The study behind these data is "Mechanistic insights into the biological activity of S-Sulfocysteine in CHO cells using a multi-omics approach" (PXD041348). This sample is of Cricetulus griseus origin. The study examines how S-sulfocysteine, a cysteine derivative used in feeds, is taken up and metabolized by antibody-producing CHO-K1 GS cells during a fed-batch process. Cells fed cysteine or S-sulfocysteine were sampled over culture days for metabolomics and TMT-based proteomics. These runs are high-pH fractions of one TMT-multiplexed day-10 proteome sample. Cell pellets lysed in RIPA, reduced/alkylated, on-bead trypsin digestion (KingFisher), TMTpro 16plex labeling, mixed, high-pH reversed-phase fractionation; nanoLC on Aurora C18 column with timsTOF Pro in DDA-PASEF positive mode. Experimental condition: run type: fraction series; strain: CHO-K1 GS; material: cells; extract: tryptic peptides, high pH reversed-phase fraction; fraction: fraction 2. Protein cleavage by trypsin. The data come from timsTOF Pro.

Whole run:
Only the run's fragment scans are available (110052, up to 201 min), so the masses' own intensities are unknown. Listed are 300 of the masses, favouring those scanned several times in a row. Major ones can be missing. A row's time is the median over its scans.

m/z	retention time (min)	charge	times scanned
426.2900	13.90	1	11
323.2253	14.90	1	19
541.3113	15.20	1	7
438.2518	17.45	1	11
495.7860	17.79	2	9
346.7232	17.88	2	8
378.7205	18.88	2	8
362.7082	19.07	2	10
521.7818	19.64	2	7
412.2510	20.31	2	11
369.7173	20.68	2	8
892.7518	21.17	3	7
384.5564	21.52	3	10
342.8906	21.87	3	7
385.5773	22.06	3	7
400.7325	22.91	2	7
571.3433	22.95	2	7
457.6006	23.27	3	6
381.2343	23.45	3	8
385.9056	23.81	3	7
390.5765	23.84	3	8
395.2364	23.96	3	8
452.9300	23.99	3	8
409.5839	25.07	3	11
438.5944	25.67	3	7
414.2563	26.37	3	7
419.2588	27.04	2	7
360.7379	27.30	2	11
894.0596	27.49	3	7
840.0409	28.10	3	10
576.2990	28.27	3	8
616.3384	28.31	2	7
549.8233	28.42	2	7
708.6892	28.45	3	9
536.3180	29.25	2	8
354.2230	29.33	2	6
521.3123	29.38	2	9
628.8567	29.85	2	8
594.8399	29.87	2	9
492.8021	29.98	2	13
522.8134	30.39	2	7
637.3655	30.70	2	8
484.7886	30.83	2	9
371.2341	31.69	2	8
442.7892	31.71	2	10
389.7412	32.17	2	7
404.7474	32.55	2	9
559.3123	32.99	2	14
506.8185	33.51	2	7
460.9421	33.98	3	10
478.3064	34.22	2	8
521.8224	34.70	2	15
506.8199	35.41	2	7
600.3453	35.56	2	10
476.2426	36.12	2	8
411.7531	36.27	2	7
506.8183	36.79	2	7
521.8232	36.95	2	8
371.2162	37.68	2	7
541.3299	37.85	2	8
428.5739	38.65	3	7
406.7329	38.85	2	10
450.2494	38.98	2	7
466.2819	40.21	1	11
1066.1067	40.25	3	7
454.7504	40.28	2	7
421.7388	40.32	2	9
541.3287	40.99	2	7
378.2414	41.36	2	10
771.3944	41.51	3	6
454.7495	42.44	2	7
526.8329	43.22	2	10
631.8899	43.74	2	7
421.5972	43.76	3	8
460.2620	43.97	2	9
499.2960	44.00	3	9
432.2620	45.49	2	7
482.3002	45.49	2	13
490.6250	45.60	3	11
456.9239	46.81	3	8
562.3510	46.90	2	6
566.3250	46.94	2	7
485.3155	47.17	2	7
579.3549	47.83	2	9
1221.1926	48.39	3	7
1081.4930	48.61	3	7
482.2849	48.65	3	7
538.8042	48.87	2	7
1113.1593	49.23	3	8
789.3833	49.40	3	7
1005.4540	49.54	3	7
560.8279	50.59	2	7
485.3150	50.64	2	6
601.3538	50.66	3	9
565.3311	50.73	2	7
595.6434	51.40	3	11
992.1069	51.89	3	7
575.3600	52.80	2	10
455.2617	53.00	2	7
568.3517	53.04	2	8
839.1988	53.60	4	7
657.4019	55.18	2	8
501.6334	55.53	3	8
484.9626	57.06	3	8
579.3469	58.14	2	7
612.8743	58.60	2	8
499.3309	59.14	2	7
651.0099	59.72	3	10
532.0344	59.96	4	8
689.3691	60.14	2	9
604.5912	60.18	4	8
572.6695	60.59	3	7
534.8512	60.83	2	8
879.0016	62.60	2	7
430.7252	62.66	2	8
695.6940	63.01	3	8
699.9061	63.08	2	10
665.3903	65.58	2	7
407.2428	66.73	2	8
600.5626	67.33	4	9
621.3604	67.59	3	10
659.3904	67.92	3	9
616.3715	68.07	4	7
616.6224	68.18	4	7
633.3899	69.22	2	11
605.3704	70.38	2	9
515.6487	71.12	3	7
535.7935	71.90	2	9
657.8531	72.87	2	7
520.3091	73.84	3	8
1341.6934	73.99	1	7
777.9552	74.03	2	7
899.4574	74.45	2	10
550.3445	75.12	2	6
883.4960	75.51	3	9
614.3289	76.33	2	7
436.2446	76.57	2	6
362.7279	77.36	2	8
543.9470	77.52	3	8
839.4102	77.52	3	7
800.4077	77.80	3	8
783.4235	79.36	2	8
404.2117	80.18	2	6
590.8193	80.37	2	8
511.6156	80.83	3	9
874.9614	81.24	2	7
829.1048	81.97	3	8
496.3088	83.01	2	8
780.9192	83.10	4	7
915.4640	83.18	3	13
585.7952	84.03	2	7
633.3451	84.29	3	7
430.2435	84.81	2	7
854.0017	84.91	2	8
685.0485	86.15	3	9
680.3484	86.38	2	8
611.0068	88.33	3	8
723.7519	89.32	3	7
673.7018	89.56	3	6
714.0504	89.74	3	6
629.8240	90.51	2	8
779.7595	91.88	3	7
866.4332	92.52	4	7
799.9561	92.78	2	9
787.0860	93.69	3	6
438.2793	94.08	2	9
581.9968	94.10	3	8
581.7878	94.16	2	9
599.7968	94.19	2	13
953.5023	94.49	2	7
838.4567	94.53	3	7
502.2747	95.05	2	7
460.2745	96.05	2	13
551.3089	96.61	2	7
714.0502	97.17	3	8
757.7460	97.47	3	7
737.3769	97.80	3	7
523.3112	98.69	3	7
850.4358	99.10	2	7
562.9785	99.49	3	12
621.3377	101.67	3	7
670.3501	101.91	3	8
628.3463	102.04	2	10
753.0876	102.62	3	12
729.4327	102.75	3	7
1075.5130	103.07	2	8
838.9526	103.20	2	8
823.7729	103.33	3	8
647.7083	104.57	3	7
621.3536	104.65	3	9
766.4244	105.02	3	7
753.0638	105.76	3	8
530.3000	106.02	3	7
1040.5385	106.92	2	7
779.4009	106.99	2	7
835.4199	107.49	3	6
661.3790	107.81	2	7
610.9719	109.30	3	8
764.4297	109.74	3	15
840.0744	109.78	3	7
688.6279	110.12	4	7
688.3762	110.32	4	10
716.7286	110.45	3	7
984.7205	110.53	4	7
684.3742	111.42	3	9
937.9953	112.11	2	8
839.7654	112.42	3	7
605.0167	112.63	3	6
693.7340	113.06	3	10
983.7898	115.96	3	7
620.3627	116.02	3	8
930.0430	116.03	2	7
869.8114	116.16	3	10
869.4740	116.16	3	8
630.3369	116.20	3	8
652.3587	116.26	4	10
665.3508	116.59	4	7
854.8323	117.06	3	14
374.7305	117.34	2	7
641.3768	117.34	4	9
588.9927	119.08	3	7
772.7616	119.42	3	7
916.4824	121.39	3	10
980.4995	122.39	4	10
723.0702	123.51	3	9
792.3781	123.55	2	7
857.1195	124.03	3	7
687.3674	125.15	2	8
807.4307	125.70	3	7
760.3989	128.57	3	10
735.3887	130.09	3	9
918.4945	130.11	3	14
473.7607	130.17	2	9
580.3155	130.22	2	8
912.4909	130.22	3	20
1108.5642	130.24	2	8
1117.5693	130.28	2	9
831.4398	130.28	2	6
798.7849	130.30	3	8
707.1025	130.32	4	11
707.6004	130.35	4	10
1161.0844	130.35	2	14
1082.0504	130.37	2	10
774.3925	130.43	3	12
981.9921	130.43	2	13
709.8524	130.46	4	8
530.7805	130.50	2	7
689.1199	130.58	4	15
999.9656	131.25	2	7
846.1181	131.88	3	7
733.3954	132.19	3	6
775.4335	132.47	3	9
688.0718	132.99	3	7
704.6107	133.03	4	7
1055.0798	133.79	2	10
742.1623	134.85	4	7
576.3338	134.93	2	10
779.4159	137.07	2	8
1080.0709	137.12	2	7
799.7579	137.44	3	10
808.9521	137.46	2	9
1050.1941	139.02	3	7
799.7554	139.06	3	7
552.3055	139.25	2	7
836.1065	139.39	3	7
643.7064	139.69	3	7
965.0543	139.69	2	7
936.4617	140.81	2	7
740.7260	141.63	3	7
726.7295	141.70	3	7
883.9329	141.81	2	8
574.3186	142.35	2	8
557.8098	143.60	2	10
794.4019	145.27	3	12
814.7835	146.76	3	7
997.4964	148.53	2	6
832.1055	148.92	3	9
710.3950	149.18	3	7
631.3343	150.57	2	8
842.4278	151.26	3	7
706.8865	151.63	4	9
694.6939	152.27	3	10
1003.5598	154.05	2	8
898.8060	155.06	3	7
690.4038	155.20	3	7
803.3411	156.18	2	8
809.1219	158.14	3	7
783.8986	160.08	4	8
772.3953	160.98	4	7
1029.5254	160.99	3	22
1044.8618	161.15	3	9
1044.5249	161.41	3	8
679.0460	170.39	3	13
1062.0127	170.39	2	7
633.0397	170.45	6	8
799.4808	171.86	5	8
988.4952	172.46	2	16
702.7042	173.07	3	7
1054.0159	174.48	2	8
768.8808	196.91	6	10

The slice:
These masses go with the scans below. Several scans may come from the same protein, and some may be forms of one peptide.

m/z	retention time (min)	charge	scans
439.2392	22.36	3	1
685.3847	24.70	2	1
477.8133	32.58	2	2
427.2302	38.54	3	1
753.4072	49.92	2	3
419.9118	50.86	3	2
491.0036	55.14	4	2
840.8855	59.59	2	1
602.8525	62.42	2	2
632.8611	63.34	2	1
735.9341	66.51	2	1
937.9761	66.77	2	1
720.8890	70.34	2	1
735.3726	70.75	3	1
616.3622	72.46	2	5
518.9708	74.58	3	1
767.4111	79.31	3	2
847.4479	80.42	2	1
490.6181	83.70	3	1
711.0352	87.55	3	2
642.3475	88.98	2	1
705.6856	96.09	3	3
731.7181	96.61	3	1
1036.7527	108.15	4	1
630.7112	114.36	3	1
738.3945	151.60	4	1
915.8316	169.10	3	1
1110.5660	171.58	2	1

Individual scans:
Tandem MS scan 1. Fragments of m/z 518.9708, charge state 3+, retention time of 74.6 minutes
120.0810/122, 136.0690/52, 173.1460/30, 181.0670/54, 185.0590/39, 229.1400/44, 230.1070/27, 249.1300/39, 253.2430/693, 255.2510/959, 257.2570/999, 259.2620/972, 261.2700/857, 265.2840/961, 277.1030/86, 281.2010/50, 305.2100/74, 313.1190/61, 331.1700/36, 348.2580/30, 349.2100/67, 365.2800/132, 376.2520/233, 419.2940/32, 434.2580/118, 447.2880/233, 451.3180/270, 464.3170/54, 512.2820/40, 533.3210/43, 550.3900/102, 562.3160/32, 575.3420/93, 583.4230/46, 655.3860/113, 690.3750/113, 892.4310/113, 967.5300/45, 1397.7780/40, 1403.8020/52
Suggested sequence: [+304.2071]-AAQDSDLVK[+304.2071] 0.90
Source protein: Torsin-1A-interacting protein 1 (Tor1aip1, G3H7I9)
Peak annotations: 451.3180: y1+, 550.3900: y2+, 376.2520: b1+, 447.2880: b2+, 575.3420: b3+, 690.3750: b4+, 892.4310: b6+, 348.2580: a1+, 419.2940: a2+

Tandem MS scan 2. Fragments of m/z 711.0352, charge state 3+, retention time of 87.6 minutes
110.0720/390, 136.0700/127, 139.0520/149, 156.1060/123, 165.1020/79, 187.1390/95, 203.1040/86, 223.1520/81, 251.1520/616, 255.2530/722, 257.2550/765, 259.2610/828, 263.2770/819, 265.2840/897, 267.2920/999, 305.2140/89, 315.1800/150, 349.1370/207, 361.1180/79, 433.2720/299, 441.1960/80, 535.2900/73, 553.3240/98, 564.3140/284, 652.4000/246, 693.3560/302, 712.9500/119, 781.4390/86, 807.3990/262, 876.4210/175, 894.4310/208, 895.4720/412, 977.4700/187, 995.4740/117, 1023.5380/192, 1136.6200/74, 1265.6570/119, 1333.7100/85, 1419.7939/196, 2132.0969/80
Suggested sequence: [+304.2071]-QMENSTLQNEVQHLR 0.99
Source protein: Thyroid hormone receptor interactor 11 (Trip11, A0A8C2LRS5)
Peak annotations: 553.3240: y4+, 652.4000: y5+, 781.4390: y6+, 895.4720: y7+, 1023.5380: y8+, 1136.6200: y9+, 433.2720: b1+, 564.3140: b2+, 693.3560: b3+, 807.3990: b4+, 894.4310: b5+, 995.4740: b6+, 876.4210: b5-H2O+, 977.4700: b6-H2O+, 110.0720: H immonium, 305.2140: intact tag

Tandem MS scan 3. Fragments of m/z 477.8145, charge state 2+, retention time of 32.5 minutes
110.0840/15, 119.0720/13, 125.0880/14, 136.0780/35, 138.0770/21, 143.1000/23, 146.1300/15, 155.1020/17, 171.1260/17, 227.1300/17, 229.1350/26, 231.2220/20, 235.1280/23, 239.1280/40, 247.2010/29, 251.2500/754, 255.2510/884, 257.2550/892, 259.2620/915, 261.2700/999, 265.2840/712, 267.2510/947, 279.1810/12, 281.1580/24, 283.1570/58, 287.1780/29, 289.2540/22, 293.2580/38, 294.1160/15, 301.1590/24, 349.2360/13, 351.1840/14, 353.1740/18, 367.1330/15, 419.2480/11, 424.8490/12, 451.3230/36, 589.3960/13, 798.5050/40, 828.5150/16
Suggested sequence: no confident match

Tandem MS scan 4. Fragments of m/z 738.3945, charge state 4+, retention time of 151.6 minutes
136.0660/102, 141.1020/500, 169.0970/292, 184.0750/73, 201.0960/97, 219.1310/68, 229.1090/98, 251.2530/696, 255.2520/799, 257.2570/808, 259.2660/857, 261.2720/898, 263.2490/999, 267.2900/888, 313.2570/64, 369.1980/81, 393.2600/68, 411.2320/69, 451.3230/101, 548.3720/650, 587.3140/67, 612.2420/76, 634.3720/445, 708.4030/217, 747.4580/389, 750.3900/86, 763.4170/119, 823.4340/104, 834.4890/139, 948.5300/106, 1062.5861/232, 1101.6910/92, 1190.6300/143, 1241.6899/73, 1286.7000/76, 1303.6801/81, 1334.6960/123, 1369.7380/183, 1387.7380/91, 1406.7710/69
Suggested sequence: [+304.2071]-TLDLSNNQLTEIPAELADC[+57.0215]PK[+304.2071] 0.99
Source protein: Leucine rich repeat containing 47 (A0A8C2M7L6)
Peak annotations: 451.3230: y1+, 548.3720: y2+, 708.4030: y3+, 823.4340: y4+, 634.3720: b3+, 747.4580: b4+, 834.4890: b5+, 948.5300: b6+, 1062.5861: b7+, 1190.6300: b8+, 1286.7000: b9-NH3+, 1387.7380: b10-NH3+

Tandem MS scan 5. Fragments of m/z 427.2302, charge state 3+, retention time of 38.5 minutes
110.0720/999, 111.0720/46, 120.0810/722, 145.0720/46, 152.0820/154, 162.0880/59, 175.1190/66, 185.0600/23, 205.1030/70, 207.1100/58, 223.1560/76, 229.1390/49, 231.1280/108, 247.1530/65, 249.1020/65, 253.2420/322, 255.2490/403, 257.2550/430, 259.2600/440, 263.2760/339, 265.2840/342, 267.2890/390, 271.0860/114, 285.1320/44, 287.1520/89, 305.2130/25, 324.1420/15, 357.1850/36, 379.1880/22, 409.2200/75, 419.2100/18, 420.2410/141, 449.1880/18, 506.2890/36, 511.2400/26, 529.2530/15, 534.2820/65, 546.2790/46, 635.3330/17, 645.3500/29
Suggested sequence: [+304.2071]-DNTVHSFR 0.99
Source protein: Probable ATP-dependent RNA helicase DDX52 (Ddx52, A0A8C2QLX9)
Peak annotations: 175.1190: y1+, 409.2200: y3+, 546.2790: y4+, 645.3500: y5+, 420.2410: b1+, 534.2820: b2+, 635.3330: b3+, 529.2530: y4-NH3+, 506.2890: a2+, 110.0720: H immonium, 120.0810: F immonium, 305.2130: intact tag

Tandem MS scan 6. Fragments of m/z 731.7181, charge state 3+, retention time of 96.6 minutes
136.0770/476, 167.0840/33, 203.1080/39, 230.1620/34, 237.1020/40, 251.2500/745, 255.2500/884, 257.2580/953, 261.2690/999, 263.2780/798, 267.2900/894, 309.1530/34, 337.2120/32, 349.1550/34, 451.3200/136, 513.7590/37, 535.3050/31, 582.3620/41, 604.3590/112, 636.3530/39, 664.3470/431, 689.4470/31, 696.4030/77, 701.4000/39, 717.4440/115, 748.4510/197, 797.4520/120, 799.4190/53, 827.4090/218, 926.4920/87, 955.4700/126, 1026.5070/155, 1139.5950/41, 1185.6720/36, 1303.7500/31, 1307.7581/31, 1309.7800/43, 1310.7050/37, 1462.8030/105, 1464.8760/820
Suggested sequence: [+304.2071]-ETEYQALQETNMK[+304.2071] 0.99
Source protein: Thyroid hormone receptor interactor 11 (Trip11, A0A8C2LRS5)
Peak annotations: 451.3200: y1+, 582.3620: y2+, 696.4030: y3+, 797.4520: y4+, 926.4920: y5+, 535.3050: b2+, 664.3470: b3+, 827.4090: b4+, 955.4700: b5+, 1026.5070: b6+, 1139.5950: b7+, 636.3530: a3+, 799.4190: a4+, 136.0770: Y immonium

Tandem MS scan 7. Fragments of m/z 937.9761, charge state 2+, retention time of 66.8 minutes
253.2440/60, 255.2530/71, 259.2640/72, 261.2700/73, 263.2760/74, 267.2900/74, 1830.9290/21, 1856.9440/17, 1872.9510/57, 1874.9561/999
Suggested sequence: [+304.2071]-TQVTETPC[+57.0215]SPPTPR 0.60; another sequence or form 0.40
Source protein: Kelch domain containing 4 (Klhdc4, G3GRV0), if the peptide is right
Peak annotations: 1874.9561: prec+

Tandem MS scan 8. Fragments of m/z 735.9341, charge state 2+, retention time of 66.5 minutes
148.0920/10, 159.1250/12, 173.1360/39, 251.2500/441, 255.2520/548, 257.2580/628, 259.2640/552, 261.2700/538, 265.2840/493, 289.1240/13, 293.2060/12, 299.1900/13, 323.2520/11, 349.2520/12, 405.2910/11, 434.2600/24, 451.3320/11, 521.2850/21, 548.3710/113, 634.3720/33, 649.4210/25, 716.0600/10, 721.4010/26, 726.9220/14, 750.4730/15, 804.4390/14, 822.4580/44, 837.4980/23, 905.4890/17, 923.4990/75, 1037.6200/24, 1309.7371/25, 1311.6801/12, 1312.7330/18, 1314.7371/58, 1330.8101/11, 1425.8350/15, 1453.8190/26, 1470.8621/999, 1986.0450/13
Suggested sequence: [+304.2071]-ESISTTPK[+304.2071] 0.90
Source protein: Probable ATP-dependent RNA helicase DDX52 (Ddx52, A0A8C2QLX9)
Peak annotations: 548.3710: y2+, 649.4210: y3+, 750.4730: y4+, 837.4980: y5+, 1037.6200: y7+, 434.2600: b1+, 521.2850: b2+, 634.3720: b3+, 721.4010: b4+, 822.4580: b5+, 923.4990: b6+, 804.4390: b5-H2O+, 905.4890: b6-H2O+, 726.9220: prec-H2O++, 1470.8621: prec+

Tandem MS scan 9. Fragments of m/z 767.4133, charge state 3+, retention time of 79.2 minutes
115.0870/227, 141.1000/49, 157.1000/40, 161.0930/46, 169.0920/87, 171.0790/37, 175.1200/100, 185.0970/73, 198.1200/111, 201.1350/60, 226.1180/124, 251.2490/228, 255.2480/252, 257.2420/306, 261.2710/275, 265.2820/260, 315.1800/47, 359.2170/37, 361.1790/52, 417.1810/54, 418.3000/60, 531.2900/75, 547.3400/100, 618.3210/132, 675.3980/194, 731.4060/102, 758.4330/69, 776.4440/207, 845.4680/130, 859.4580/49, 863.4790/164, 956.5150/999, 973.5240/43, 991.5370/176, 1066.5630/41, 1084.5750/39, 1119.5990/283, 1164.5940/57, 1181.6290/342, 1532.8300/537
Suggested sequence: [+304.2071]-LEQTSQQPQPQLSPATSR 0.99
Source protein: Torsin-1A-interacting protein 1 (Tor1aip1, G3H7I9)
Peak annotations: 175.1200: y1+, 531.2900: y5+, 618.3210: y6+, 731.4060: y7+, 859.4580: y8+, 956.5150: y9+, 1084.5750: y10+, 1181.6290: y11+, 418.3000: b1+, 547.3400: b2+, 675.3980: b3+, 776.4440: b4+, 863.4790: b5+, 991.5370: b6+, 1119.5990: b7+, 1066.5630: y10-H2O+, 1164.5940: y11-NH3+, 758.4330: b4-H2O+, 845.4680: b5-H2O+, 973.5240: b6-H2O+, 226.1180: QP internal

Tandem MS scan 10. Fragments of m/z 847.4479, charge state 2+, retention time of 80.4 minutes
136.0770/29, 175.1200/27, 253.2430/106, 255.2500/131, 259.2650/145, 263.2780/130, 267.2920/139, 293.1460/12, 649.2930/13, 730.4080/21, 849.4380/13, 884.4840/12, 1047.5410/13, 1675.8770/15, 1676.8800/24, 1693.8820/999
Suggested sequence: [+304.2071]-DGQC[+57.0215]SLVVEQVR 0.60; another sequence or form 0.40
Source protein: Leucine rich repeat containing 47 (A0A8C2M7L6), if the peptide is right
Peak annotations: 175.1200: y1+, 1693.8820: prec+

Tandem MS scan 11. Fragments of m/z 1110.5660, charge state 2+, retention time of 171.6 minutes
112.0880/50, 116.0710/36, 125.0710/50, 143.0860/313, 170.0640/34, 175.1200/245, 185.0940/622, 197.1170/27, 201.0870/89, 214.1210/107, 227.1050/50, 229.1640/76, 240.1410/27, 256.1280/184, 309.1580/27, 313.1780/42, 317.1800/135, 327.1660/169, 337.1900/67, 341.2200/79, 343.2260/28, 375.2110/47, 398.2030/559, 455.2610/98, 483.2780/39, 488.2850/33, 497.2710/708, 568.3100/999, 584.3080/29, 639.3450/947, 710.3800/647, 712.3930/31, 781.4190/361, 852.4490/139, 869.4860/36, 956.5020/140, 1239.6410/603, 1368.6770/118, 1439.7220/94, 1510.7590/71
Suggested sequence: [+42.0106]-AAAAAVAAAAAEPWPELELAER 0.99
Source protein: Leucine rich repeat containing 47 (A0A8C2M7L6)
Peak annotations: 175.1200: y1+, 488.2850: y4+, 956.5020: y8+, 1239.6410: y10+, 1368.6770: y11+, 1439.7220: y12+, 1510.7590: y13+, 185.0940: b2+, 256.1280: b3+, 327.1660: b4+, 398.2030: b5+, 497.2710: b6+, 568.3100: b7+, 639.3450: b8+, 710.3800: b9+, 781.4190: b10+, 852.4490: b11+, 712.3930: y6-H2O+, 309.1580: b4-H2O+, 201.0870: AE internal, 112.0880: R-NH3 immonium

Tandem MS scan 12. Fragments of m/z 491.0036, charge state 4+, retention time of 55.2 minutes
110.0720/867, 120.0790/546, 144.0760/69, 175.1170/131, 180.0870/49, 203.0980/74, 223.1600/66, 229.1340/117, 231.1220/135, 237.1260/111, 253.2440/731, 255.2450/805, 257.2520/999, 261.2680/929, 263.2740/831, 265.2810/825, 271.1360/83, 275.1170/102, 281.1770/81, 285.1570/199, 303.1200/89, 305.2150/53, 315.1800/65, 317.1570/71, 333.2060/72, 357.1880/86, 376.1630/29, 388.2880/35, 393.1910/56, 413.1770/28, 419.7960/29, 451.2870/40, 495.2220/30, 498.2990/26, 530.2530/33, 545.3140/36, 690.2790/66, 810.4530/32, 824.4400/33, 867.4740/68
Suggested sequence: [+304.2071]-EK[+304.2071]EFEC[+57.0215]HSMR 0.99
Source protein: Thyroid hormone receptor interactor 11 (Trip11, A0A8C2LRS5)
Peak annotations: 175.1170: y1+, 393.1910: y3+, 530.2530: y4+, 690.2790: y5+, 498.2990: b3++, 376.1630: y3-NH3+, 110.0720: H immonium, 120.0790: F immonium, 305.2150: intact tag

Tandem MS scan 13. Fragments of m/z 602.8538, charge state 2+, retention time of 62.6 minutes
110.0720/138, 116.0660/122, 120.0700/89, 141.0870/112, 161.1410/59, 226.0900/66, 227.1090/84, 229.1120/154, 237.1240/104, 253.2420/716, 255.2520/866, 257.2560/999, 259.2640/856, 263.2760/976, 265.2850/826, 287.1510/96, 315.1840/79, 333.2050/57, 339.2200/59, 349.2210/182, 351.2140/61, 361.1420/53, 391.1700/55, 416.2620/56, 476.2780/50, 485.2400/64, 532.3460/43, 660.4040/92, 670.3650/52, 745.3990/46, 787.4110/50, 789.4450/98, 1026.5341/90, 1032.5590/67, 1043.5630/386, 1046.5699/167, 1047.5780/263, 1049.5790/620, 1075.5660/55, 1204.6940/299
Suggested sequence: [+304.2071]-LNQELQR 0.85; another sequence or form 0.15
Source protein: Thyroid hormone receptor interactor 11 (Trip11, A0A8C2LRS5)
Peak annotations: 416.2620: y3+, 787.4110: y6+, 532.3460: b2+, 660.4040: b3+, 789.4450: b4+

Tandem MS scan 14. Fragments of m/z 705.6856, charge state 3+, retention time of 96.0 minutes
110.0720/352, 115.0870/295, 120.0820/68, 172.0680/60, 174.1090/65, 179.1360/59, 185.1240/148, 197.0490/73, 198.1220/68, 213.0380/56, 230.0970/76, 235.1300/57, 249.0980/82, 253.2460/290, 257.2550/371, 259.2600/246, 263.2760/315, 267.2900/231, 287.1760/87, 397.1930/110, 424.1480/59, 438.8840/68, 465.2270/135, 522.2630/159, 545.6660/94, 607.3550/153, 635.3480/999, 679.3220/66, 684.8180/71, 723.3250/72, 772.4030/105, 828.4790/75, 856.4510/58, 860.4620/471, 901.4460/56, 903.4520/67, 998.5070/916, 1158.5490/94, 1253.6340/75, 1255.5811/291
Suggested sequence: [+304.2071]-C[+57.0215]GLPQPC[+57.0215]PEEHLAFR 0.99
Source protein: Glucose-6-phosphate 1-dehydrogenase (H671_xg20764, A0A061HUL7)
Peak annotations: 772.4030: y6+, 901.4460: y7+, 998.5070: y8+, 1158.5490: y9+, 1255.5811: y10+, 522.2630: b2+, 635.3480: b3+, 860.4620: b5+, 607.3550: a3+, 110.0720: H immonium, 120.0820: F immonium

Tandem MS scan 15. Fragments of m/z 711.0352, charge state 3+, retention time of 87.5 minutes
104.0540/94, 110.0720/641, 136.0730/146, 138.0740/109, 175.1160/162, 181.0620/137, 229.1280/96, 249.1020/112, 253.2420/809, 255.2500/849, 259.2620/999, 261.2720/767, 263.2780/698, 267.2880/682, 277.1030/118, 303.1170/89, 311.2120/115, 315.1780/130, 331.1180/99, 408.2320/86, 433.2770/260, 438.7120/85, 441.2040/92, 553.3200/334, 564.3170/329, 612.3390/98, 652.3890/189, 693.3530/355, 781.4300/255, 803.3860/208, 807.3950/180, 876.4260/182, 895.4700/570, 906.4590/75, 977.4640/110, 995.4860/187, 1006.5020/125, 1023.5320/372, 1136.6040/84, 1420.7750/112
Same precursor as scan 2 and at about the same time. The peaks in common include scan 2's b4+, b6+, y4+, y5+, y6+, y7+, y8+ and y9+.
Suggested sequence: [+304.2071]-QMENSTLQNEVQHLR 0.99
Source protein: Thyroid hormone receptor interactor 11 (Trip11, A0A8C2LRS5)
Peak annotations: 175.1160: y1+, 553.3200: y4+, 652.3890: y5+, 781.4300: y6+, 895.4700: y7+, 1023.5320: y8+, 1136.6040: y9+, 433.2770: b1+, 564.3170: b2+, 693.3530: b3+, 807.3950: b4+, 995.4860: b6+, 408.2320: y3-NH3+, 1006.5020: y8-NH3+, 876.4260: b5-H2O+, 977.4640: b6-H2O+, 104.0540: M immonium, 110.0720: H immonium

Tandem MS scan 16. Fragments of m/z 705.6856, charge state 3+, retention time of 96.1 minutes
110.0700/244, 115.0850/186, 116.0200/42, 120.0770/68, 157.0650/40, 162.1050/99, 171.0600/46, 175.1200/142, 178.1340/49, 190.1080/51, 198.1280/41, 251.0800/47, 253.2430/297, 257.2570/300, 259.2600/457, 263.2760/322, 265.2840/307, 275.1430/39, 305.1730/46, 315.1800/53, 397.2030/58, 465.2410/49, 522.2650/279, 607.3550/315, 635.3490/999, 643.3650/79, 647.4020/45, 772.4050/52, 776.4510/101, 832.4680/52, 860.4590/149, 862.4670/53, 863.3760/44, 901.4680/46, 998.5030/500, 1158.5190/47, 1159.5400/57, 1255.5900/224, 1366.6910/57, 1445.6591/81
Same precursor as scan 14 and at about the same time. Recurring here: scan 14's b2+, b3+, b5+, y6+, y8+ and y10+.
Suggested sequence: [+304.2071]-C[+57.0215]GLPQPC[+57.0215]PEEHLAFR 0.99
Source protein: Glucose-6-phosphate 1-dehydrogenase (H671_xg20764, A0A061HUL7)
Peak annotations: 175.1200: y1+, 643.3650: y5+, 772.4050: y6+, 901.4680: y7+, 998.5030: y8+, 1158.5190: y9+, 1255.5900: y10+, 465.2410: b1+, 522.2650: b2+, 635.3490: b3+, 860.4590: b5+, 607.3550: a3+, 832.4680: a5+, 110.0700: H immonium

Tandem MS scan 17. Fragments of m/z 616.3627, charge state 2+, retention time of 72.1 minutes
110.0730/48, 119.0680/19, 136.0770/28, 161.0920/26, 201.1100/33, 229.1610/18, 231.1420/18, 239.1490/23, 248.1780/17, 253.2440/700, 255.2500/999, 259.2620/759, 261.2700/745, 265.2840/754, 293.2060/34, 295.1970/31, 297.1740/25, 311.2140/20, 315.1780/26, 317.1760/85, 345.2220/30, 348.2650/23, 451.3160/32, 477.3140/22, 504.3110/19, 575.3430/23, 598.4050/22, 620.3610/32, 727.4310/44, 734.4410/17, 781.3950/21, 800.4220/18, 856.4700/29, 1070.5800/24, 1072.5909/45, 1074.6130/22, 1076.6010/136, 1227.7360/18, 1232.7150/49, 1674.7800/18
Suggested sequence: none found

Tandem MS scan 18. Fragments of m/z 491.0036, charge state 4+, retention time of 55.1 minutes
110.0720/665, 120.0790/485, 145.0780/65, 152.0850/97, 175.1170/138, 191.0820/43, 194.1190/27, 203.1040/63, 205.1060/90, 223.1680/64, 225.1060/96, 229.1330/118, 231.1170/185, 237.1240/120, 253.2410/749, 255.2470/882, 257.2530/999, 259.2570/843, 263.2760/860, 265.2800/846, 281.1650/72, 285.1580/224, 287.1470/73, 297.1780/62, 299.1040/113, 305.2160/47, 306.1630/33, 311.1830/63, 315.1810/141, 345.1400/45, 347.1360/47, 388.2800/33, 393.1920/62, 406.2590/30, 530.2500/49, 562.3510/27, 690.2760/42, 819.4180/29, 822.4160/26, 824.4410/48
Same precursor as scan 12 and at about the same time. Recurring here: scan 12's y1+, y3+, y4+ and y5+.
Suggested sequence: [+304.2071]-EK[+304.2071]EFEC[+57.0215]HSMR 0.99
Source protein: Thyroid hormone receptor interactor 11 (Trip11, A0A8C2LRS5)
Peak annotations: 175.1170: y1+, 306.1630: y2+, 393.1920: y3+, 530.2500: y4+, 690.2760: y5+, 819.4180: b8-H2O++, 406.2590: a1+, 110.0720: H immonium, 120.0790: F immonium, 305.2160: intact tag

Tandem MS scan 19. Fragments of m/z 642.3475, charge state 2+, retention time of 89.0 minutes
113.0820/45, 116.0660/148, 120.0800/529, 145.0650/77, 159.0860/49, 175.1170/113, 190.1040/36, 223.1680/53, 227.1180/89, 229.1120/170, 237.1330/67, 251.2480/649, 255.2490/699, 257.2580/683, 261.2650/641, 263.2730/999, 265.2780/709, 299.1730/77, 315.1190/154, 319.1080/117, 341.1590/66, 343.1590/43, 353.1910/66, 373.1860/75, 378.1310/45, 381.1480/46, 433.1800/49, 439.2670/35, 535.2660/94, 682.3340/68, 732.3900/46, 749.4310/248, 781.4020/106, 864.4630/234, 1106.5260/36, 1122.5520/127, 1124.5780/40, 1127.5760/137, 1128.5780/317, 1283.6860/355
Suggested sequence: [+304.2071]-DDFVLGSAR 0.75; another sequence or form 0.25
Source protein: PRA1 family protein (Praf2, A0A061HX82), if the peptide is right
Peak annotations: 175.1170: y1+, 749.4310: y7+, 864.4630: y8+, 535.2660: b2+, 682.3340: b3+, 781.4020: b4+, 373.1860: y4-NH3+, 732.3900: y7-NH3+, 1283.6860: prec+, 120.0800: F immonium

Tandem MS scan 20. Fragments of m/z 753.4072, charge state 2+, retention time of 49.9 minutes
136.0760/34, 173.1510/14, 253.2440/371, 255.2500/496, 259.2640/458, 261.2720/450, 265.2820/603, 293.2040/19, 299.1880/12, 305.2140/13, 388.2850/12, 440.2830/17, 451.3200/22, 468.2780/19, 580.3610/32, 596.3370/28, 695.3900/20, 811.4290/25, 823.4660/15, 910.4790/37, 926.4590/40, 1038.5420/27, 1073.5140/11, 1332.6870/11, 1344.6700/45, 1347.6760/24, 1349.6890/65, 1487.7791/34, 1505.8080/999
Suggested sequence: [+304.2071]-YQSQDEK[+304.2071] 0.90
Source protein: Torsin-1A-interacting protein 1 (Tor1aip1, G3H7I9)
Peak annotations: 451.3200: y1+, 580.3610: y2+, 695.3900: y3+, 910.4790: y5+, 1038.5420: y6+, 468.2780: b1+, 596.3370: b2+, 811.4290: b4+, 926.4590: b5+, 440.2830: a1+, 1505.8080: prec+, 136.0760: Y immonium, 305.2140: intact tag

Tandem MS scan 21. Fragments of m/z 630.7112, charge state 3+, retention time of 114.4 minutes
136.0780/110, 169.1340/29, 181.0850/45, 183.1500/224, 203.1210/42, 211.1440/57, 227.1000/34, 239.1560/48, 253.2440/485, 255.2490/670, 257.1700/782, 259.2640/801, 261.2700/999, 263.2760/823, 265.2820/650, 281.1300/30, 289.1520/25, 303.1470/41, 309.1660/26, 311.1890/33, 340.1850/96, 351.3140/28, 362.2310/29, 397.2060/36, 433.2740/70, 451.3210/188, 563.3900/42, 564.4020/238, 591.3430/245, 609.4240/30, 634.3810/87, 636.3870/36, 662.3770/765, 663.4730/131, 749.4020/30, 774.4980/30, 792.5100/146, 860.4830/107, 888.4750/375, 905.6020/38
Suggested sequence: [+304.2071]-GATGAPEPLEVIK[+304.2071] 0.99
Source protein: Kelch domain containing 4 (Klhdc4, G3GRV0)
Peak annotations: 451.3210: y1+, 564.4020: y2+, 663.4730: y3+, 792.5100: y4+, 905.6020: y5+, 362.2310: b1+, 433.2740: b2+, 591.3430: b4+, 662.3770: b5+, 888.4750: b7+, 774.4980: y4-H2O+, 634.3810: a5+, 860.4830: a7+, 340.1850: EPL internal

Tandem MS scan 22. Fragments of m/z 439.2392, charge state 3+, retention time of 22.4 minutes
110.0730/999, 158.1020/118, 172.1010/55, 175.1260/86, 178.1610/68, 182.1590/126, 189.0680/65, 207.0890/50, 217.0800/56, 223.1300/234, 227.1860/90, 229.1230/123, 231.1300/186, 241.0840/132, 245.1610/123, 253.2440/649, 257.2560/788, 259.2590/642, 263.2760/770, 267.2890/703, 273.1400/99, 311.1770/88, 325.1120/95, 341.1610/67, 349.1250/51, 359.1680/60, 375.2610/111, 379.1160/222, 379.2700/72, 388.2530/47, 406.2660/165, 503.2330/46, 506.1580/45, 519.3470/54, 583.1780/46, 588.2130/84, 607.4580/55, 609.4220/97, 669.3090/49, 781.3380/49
Suggested sequence: [+304.2071]-TLQENNHR 0.90
Source protein: Thyroid hormone receptor interactor 11 (Trip11, A0A8C2LRS5)
Peak annotations: 669.3090: y5+, 406.2660: b1+, 519.3470: b2+, 110.0730: H immonium

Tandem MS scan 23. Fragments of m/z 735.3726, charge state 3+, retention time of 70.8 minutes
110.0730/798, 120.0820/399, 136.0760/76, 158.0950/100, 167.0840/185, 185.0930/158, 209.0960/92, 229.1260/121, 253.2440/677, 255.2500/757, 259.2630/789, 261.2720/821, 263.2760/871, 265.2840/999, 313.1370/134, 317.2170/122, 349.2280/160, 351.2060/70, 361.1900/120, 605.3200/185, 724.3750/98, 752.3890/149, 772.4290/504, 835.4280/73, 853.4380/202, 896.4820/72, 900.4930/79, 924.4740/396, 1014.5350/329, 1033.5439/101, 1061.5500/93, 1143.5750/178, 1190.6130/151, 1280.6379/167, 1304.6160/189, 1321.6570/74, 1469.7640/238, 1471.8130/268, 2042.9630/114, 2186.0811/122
Suggested sequence: [+304.2071]-GQDFTAHENQPSVLNSR 0.99
Source protein: a variant or close relative of Torsin-1A-interacting protein 1 (Tor1aip1, G3H7I9)
Peak annotations: 772.4290: y7+, 900.4930: y8+, 1014.5350: y9+, 1143.5750: y10+, 1280.6379: y11+, 605.3200: b3+, 752.3890: b4+, 853.4380: b5+, 924.4740: b6+, 1304.6160: b9+, 158.0950: y1-NH3+, 835.4280: b5-H2O+, 896.4820: a6+, 110.0730: H immonium, 120.0820: F immonium

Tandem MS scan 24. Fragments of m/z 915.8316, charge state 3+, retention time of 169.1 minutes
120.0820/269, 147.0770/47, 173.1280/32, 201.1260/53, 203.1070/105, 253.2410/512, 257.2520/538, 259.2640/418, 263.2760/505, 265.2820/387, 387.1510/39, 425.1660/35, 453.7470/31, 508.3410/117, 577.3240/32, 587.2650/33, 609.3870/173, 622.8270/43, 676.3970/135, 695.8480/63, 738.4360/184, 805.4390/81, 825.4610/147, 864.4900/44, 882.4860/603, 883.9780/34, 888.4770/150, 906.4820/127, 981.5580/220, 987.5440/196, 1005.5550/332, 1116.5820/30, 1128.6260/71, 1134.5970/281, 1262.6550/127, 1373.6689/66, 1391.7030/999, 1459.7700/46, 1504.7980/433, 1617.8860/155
Suggested sequence: [+304.2071]-NSAVETVEQELLFVGSETGK[+304.2071] 0.99
Source protein: Probable ATP-dependent RNA helicase DDX52 (Ddx52, A0A8C2QLX9)
Peak annotations: 508.3410: y2+, 609.3870: y3+, 738.4360: y4+, 825.4610: y5+, 882.4860: y6+, 981.5580: y7+, 1128.6260: y8+, 577.3240: b3+, 676.3970: b4+, 805.4390: b5+, 906.4820: b6+, 1005.5550: b7+, 1134.5970: b8+, 1262.6550: b9+, 1391.7030: b10+, 1504.7980: b11+, 1617.8860: b12+, 864.4900: y6-H2O+, 888.4770: b6-H2O+, 987.5440: b7-H2O+, 1116.5820: b8-H2O+, 1373.6689: b10-H2O+, 387.1510: EQE internal, 120.0820: F immonium

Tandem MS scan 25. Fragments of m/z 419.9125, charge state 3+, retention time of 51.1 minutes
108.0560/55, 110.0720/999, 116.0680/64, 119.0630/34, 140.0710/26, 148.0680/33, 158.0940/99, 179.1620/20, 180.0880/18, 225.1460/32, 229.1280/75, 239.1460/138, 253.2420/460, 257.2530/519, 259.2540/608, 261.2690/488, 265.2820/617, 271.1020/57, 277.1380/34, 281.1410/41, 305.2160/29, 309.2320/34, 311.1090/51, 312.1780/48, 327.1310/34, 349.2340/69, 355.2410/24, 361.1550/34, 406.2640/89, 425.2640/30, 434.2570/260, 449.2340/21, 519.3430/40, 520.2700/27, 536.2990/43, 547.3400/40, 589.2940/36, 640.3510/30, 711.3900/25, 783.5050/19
Suggested sequence: [+304.2071]-ELASQIHR 0.95
Source protein: Probable ATP-dependent RNA helicase DDX52 (Ddx52, A0A8C2QLX9)
Peak annotations: 312.1780: y2+, 425.2640: y3+, 640.3510: y5+, 711.3900: y6+, 434.2570: b1+, 547.3400: b2+, 158.0940: y1-NH3+, 536.2990: y4-NH3+, 406.2640: a1+, 519.3430: a2+, 110.0720: H immonium, 305.2160: intact tag

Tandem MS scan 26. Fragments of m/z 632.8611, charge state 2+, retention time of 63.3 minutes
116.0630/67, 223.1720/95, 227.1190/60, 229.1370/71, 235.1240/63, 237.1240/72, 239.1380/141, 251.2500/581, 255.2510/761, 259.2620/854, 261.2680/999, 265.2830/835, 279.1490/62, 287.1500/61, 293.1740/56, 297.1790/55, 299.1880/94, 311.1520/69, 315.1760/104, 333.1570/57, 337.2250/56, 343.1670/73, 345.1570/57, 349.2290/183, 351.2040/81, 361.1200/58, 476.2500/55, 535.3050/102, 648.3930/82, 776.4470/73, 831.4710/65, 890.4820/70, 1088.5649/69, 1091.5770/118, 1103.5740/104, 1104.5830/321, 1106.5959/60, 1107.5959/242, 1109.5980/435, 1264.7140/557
Suggested sequence: [+304.2071]-ETIQNLSR 0.90
Source protein: Thyroid hormone receptor interactor 11 (Trip11, A0A8C2LRS5)
Peak annotations: 831.4710: y7+, 535.3050: b2+, 648.3930: b3+, 776.4470: b4+, 890.4820: b5+, 1264.7140: prec+

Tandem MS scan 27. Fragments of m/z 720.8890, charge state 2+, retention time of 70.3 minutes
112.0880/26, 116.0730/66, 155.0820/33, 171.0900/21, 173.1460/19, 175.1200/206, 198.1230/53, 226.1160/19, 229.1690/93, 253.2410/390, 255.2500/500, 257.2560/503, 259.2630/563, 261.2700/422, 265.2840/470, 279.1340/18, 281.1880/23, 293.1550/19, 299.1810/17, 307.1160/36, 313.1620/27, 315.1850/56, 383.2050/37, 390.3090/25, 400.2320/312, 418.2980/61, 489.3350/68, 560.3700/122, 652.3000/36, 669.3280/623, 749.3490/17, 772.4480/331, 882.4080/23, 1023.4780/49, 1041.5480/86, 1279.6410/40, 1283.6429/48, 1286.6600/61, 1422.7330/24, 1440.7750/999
Suggested sequence: [+304.2071]-LAAPDPGDPQR 0.99
Source protein: PRA1 family protein (Praf2, A0A061HX82)
Peak annotations: 175.1200: y1+, 400.2320: y3+, 669.3280: y6+, 1023.4780: y10+, 418.2980: b1+, 489.3350: b2+, 560.3700: b3+, 772.4480: b5+, 1041.5480: b8+, 383.2050: y3-NH3+, 652.3000: y6-NH3+, 1440.7750: prec+, 112.0880: R-NH3 immonium

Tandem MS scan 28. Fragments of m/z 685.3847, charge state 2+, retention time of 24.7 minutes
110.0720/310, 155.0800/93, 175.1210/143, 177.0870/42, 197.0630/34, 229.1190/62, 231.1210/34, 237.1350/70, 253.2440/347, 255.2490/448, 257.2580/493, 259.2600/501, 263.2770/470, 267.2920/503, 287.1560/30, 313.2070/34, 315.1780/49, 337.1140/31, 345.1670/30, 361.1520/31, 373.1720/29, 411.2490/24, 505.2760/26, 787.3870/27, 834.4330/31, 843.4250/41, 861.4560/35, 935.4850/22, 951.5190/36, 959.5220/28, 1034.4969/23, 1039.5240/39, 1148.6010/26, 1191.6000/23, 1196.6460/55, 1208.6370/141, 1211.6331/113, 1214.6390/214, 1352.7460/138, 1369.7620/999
Suggested sequence: [+304.2071]-NGQNAAVVHR 0.90
Source protein: Torsin-1A-interacting protein 1 (Tor1aip1, G3H7I9)
Peak annotations: 175.1210: y1+, 411.2490: y3+, 951.5190: y9+, 959.5220: b7+, 843.4250: b6-NH3+, 1369.7620: prec+, 110.0720: H immonium

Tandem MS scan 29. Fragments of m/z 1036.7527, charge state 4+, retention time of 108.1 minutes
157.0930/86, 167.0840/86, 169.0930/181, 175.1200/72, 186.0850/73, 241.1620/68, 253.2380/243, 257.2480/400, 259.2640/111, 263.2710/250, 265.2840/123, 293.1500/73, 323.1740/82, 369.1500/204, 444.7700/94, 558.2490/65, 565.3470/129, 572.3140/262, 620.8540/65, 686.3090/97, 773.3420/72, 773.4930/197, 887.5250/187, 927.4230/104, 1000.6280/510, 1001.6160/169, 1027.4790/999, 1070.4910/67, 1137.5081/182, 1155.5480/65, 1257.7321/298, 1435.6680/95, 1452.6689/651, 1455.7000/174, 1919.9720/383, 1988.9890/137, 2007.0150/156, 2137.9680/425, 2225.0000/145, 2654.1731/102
Suggested sequence: [+304.2071]-LLQNNIQESEFGNQSPSTSGQQPAEQPDNEPSVNR 0.90
Source protein: Torsin-1A-interacting protein 1 (Tor1aip1, G3H7I9)
Peak annotations: 175.1200: y1+, 572.3140: y5+, 1027.4790: y9+, 1155.5480: y10+, 1452.6689: y13+, 2137.9680: y20+, 2225.0000: y21+, 773.4930: b4+, 887.5250: b5+, 1919.9720: b14+, 2007.0150: b15+, 2654.1731: y25-NH3+, 1988.9890: b15-H2O+, 186.0850: GQ internal, 558.2490: PSTSGQ internal

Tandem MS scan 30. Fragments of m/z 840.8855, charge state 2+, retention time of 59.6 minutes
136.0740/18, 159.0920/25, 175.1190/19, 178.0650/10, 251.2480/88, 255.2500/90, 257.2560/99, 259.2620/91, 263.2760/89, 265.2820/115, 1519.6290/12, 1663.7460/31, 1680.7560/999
Suggested sequence: [+304.2071]-SSSYC[+57.0215]QESSWR 0.60; another sequence or form 0.40
Source protein: Torsin-1A-interacting protein 1 (Tor1aip1, G3H7I9), if the peptide is right
Peak annotations: 175.1190: y1+, 1680.7560: prec+, 136.0740: Y immonium, 159.0920: W immonium

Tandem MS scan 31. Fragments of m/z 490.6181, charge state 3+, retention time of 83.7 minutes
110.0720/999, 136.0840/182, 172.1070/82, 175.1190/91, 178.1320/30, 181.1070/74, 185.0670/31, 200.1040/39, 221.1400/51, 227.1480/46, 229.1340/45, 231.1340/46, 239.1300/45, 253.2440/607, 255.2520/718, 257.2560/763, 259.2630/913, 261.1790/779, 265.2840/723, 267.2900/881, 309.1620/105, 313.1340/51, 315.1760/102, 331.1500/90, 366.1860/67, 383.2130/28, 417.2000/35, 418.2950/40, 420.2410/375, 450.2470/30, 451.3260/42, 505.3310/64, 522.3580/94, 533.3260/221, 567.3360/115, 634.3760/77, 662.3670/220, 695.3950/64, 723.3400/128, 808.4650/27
Suggested sequence: [+304.2071]-DLEIQALHAR 0.99
Source protein: Thyroid hormone receptor interactor 11 (Trip11, A0A8C2LRS5)
Peak annotations: 175.1190: y1+, 383.2130: y3+, 567.3360: y5+, 695.3950: y6+, 420.2410: b1+, 533.3260: b2+, 662.3670: b3+, 366.1860: y3-NH3+, 505.3310: a2+, 634.3760: a3+, 450.2470: QALH internal, 110.0720: H immonium

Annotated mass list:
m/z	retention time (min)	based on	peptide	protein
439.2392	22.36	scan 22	[+304.2071]-TLQENNHR	Trip11
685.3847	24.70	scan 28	[+304.2071]-NGQNAAVVHR	Tor1aip1
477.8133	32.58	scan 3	not assigned	-
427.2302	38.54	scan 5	[+304.2071]-DNTVHSFR	Ddx52
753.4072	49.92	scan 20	[+304.2071]-YQSQDEK[+304.2071]	Tor1aip1
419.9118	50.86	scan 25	[+304.2071]-ELASQIHR	Ddx52
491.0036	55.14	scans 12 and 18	[+304.2071]-EK[+304.2071]EFEC[+57.0215]HSMR	Trip11
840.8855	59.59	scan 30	[+304.2071]-SSSYC[+57.0215]QESSWR (uncertain)	Tor1aip1, if the peptide is right
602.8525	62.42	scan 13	[+304.2071]-LNQELQR	Trip11
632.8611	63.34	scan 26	[+304.2071]-ETIQNLSR	Trip11
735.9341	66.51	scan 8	[+304.2071]-ESISTTPK[+304.2071]	Ddx52
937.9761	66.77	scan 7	[+304.2071]-TQVTETPC[+57.0215]SPPTPR (uncertain)	Klhdc4, if the peptide is right
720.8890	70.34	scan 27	[+304.2071]-LAAPDPGDPQR	Praf2
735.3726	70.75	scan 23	[+304.2071]-GQDFTAHENQPSVLNSR	a variant or close relative of Tor1aip1
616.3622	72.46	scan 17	not assigned	-
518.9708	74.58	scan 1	[+304.2071]-AAQDSDLVK[+304.2071]	Tor1aip1
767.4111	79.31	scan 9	[+304.2071]-LEQTSQQPQPQLSPATSR	Tor1aip1
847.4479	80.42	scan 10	[+304.2071]-DGQC[+57.0215]SLVVEQVR (uncertain)	Leucine rich repeat containing 47 (A0A8C2M7L6), if the peptide is right
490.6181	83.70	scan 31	[+304.2071]-DLEIQALHAR	Trip11
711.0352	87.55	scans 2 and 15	[+304.2071]-QMENSTLQNEVQHLR	Trip11
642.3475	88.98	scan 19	[+304.2071]-DDFVLGSAR (uncertain)	Praf2, if the peptide is right
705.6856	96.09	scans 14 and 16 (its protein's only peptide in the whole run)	[+304.2071]-C[+57.0215]GLPQPC[+57.0215]PEEHLAFR	Glucose-6-phosphate 1-dehydrogenase (A0A061HUL7) (rests on one peptide)
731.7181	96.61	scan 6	[+304.2071]-ETEYQALQETNMK[+304.2071]	Trip11
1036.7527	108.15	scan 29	[+304.2071]-LLQNNIQESEFGNQSPSTSGQQPAEQPDNEPSVNR	Tor1aip1
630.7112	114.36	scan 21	[+304.2071]-GATGAPEPLEVIK[+304.2071]	Klhdc4
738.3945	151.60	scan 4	[+304.2071]-TLDLSNNQLTEIPAELADC[+57.0215]PK[+304.2071]	Leucine rich repeat containing 47 (A0A8C2M7L6)
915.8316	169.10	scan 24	[+304.2071]-NSAVETVEQELLFVGSETGK[+304.2071]	Ddx52
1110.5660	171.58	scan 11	[+42.0106]-AAAAAVAAAAAEPWPELELAER	Leucine rich repeat containing 47 (A0A8C2M7L6)

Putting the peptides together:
- Scans 1, 9, 20, 23, 28 and 29: 6 peptides of Torsin-1A-interacting protein 1 (Tor1aip1, G3H7I9) or of its close relatives. Scan 30 may belong here too.
- Scans 2, 6, 12, 13, 15, 18, 22, 26 and 31: 7 peptides of Thyroid hormone receptor interactor 11 (Trip11, A0A8C2LRS5). These scans cover residues 1063-1072, 1155-1162, 1363-1370, 1474-1486, 1493-1502, 1555-1569 and 1575-1581 of its 1977 residues.
- Scans 4 and 11: 2 peptides of Leucine rich repeat containing 47 (A0A8C2M7L6). These scans cover residues 58-79 and 267-287 of its 640 residues. Scan 10 may belong here too.
- Scans 5, 8, 24 and 25: 4 peptides of Probable ATP-dependent RNA helicase DDX52 (Ddx52, A0A8C2QLX9). These scans cover residues 247-254, 382-401, 454-461 and 566-573 of its 599 residues.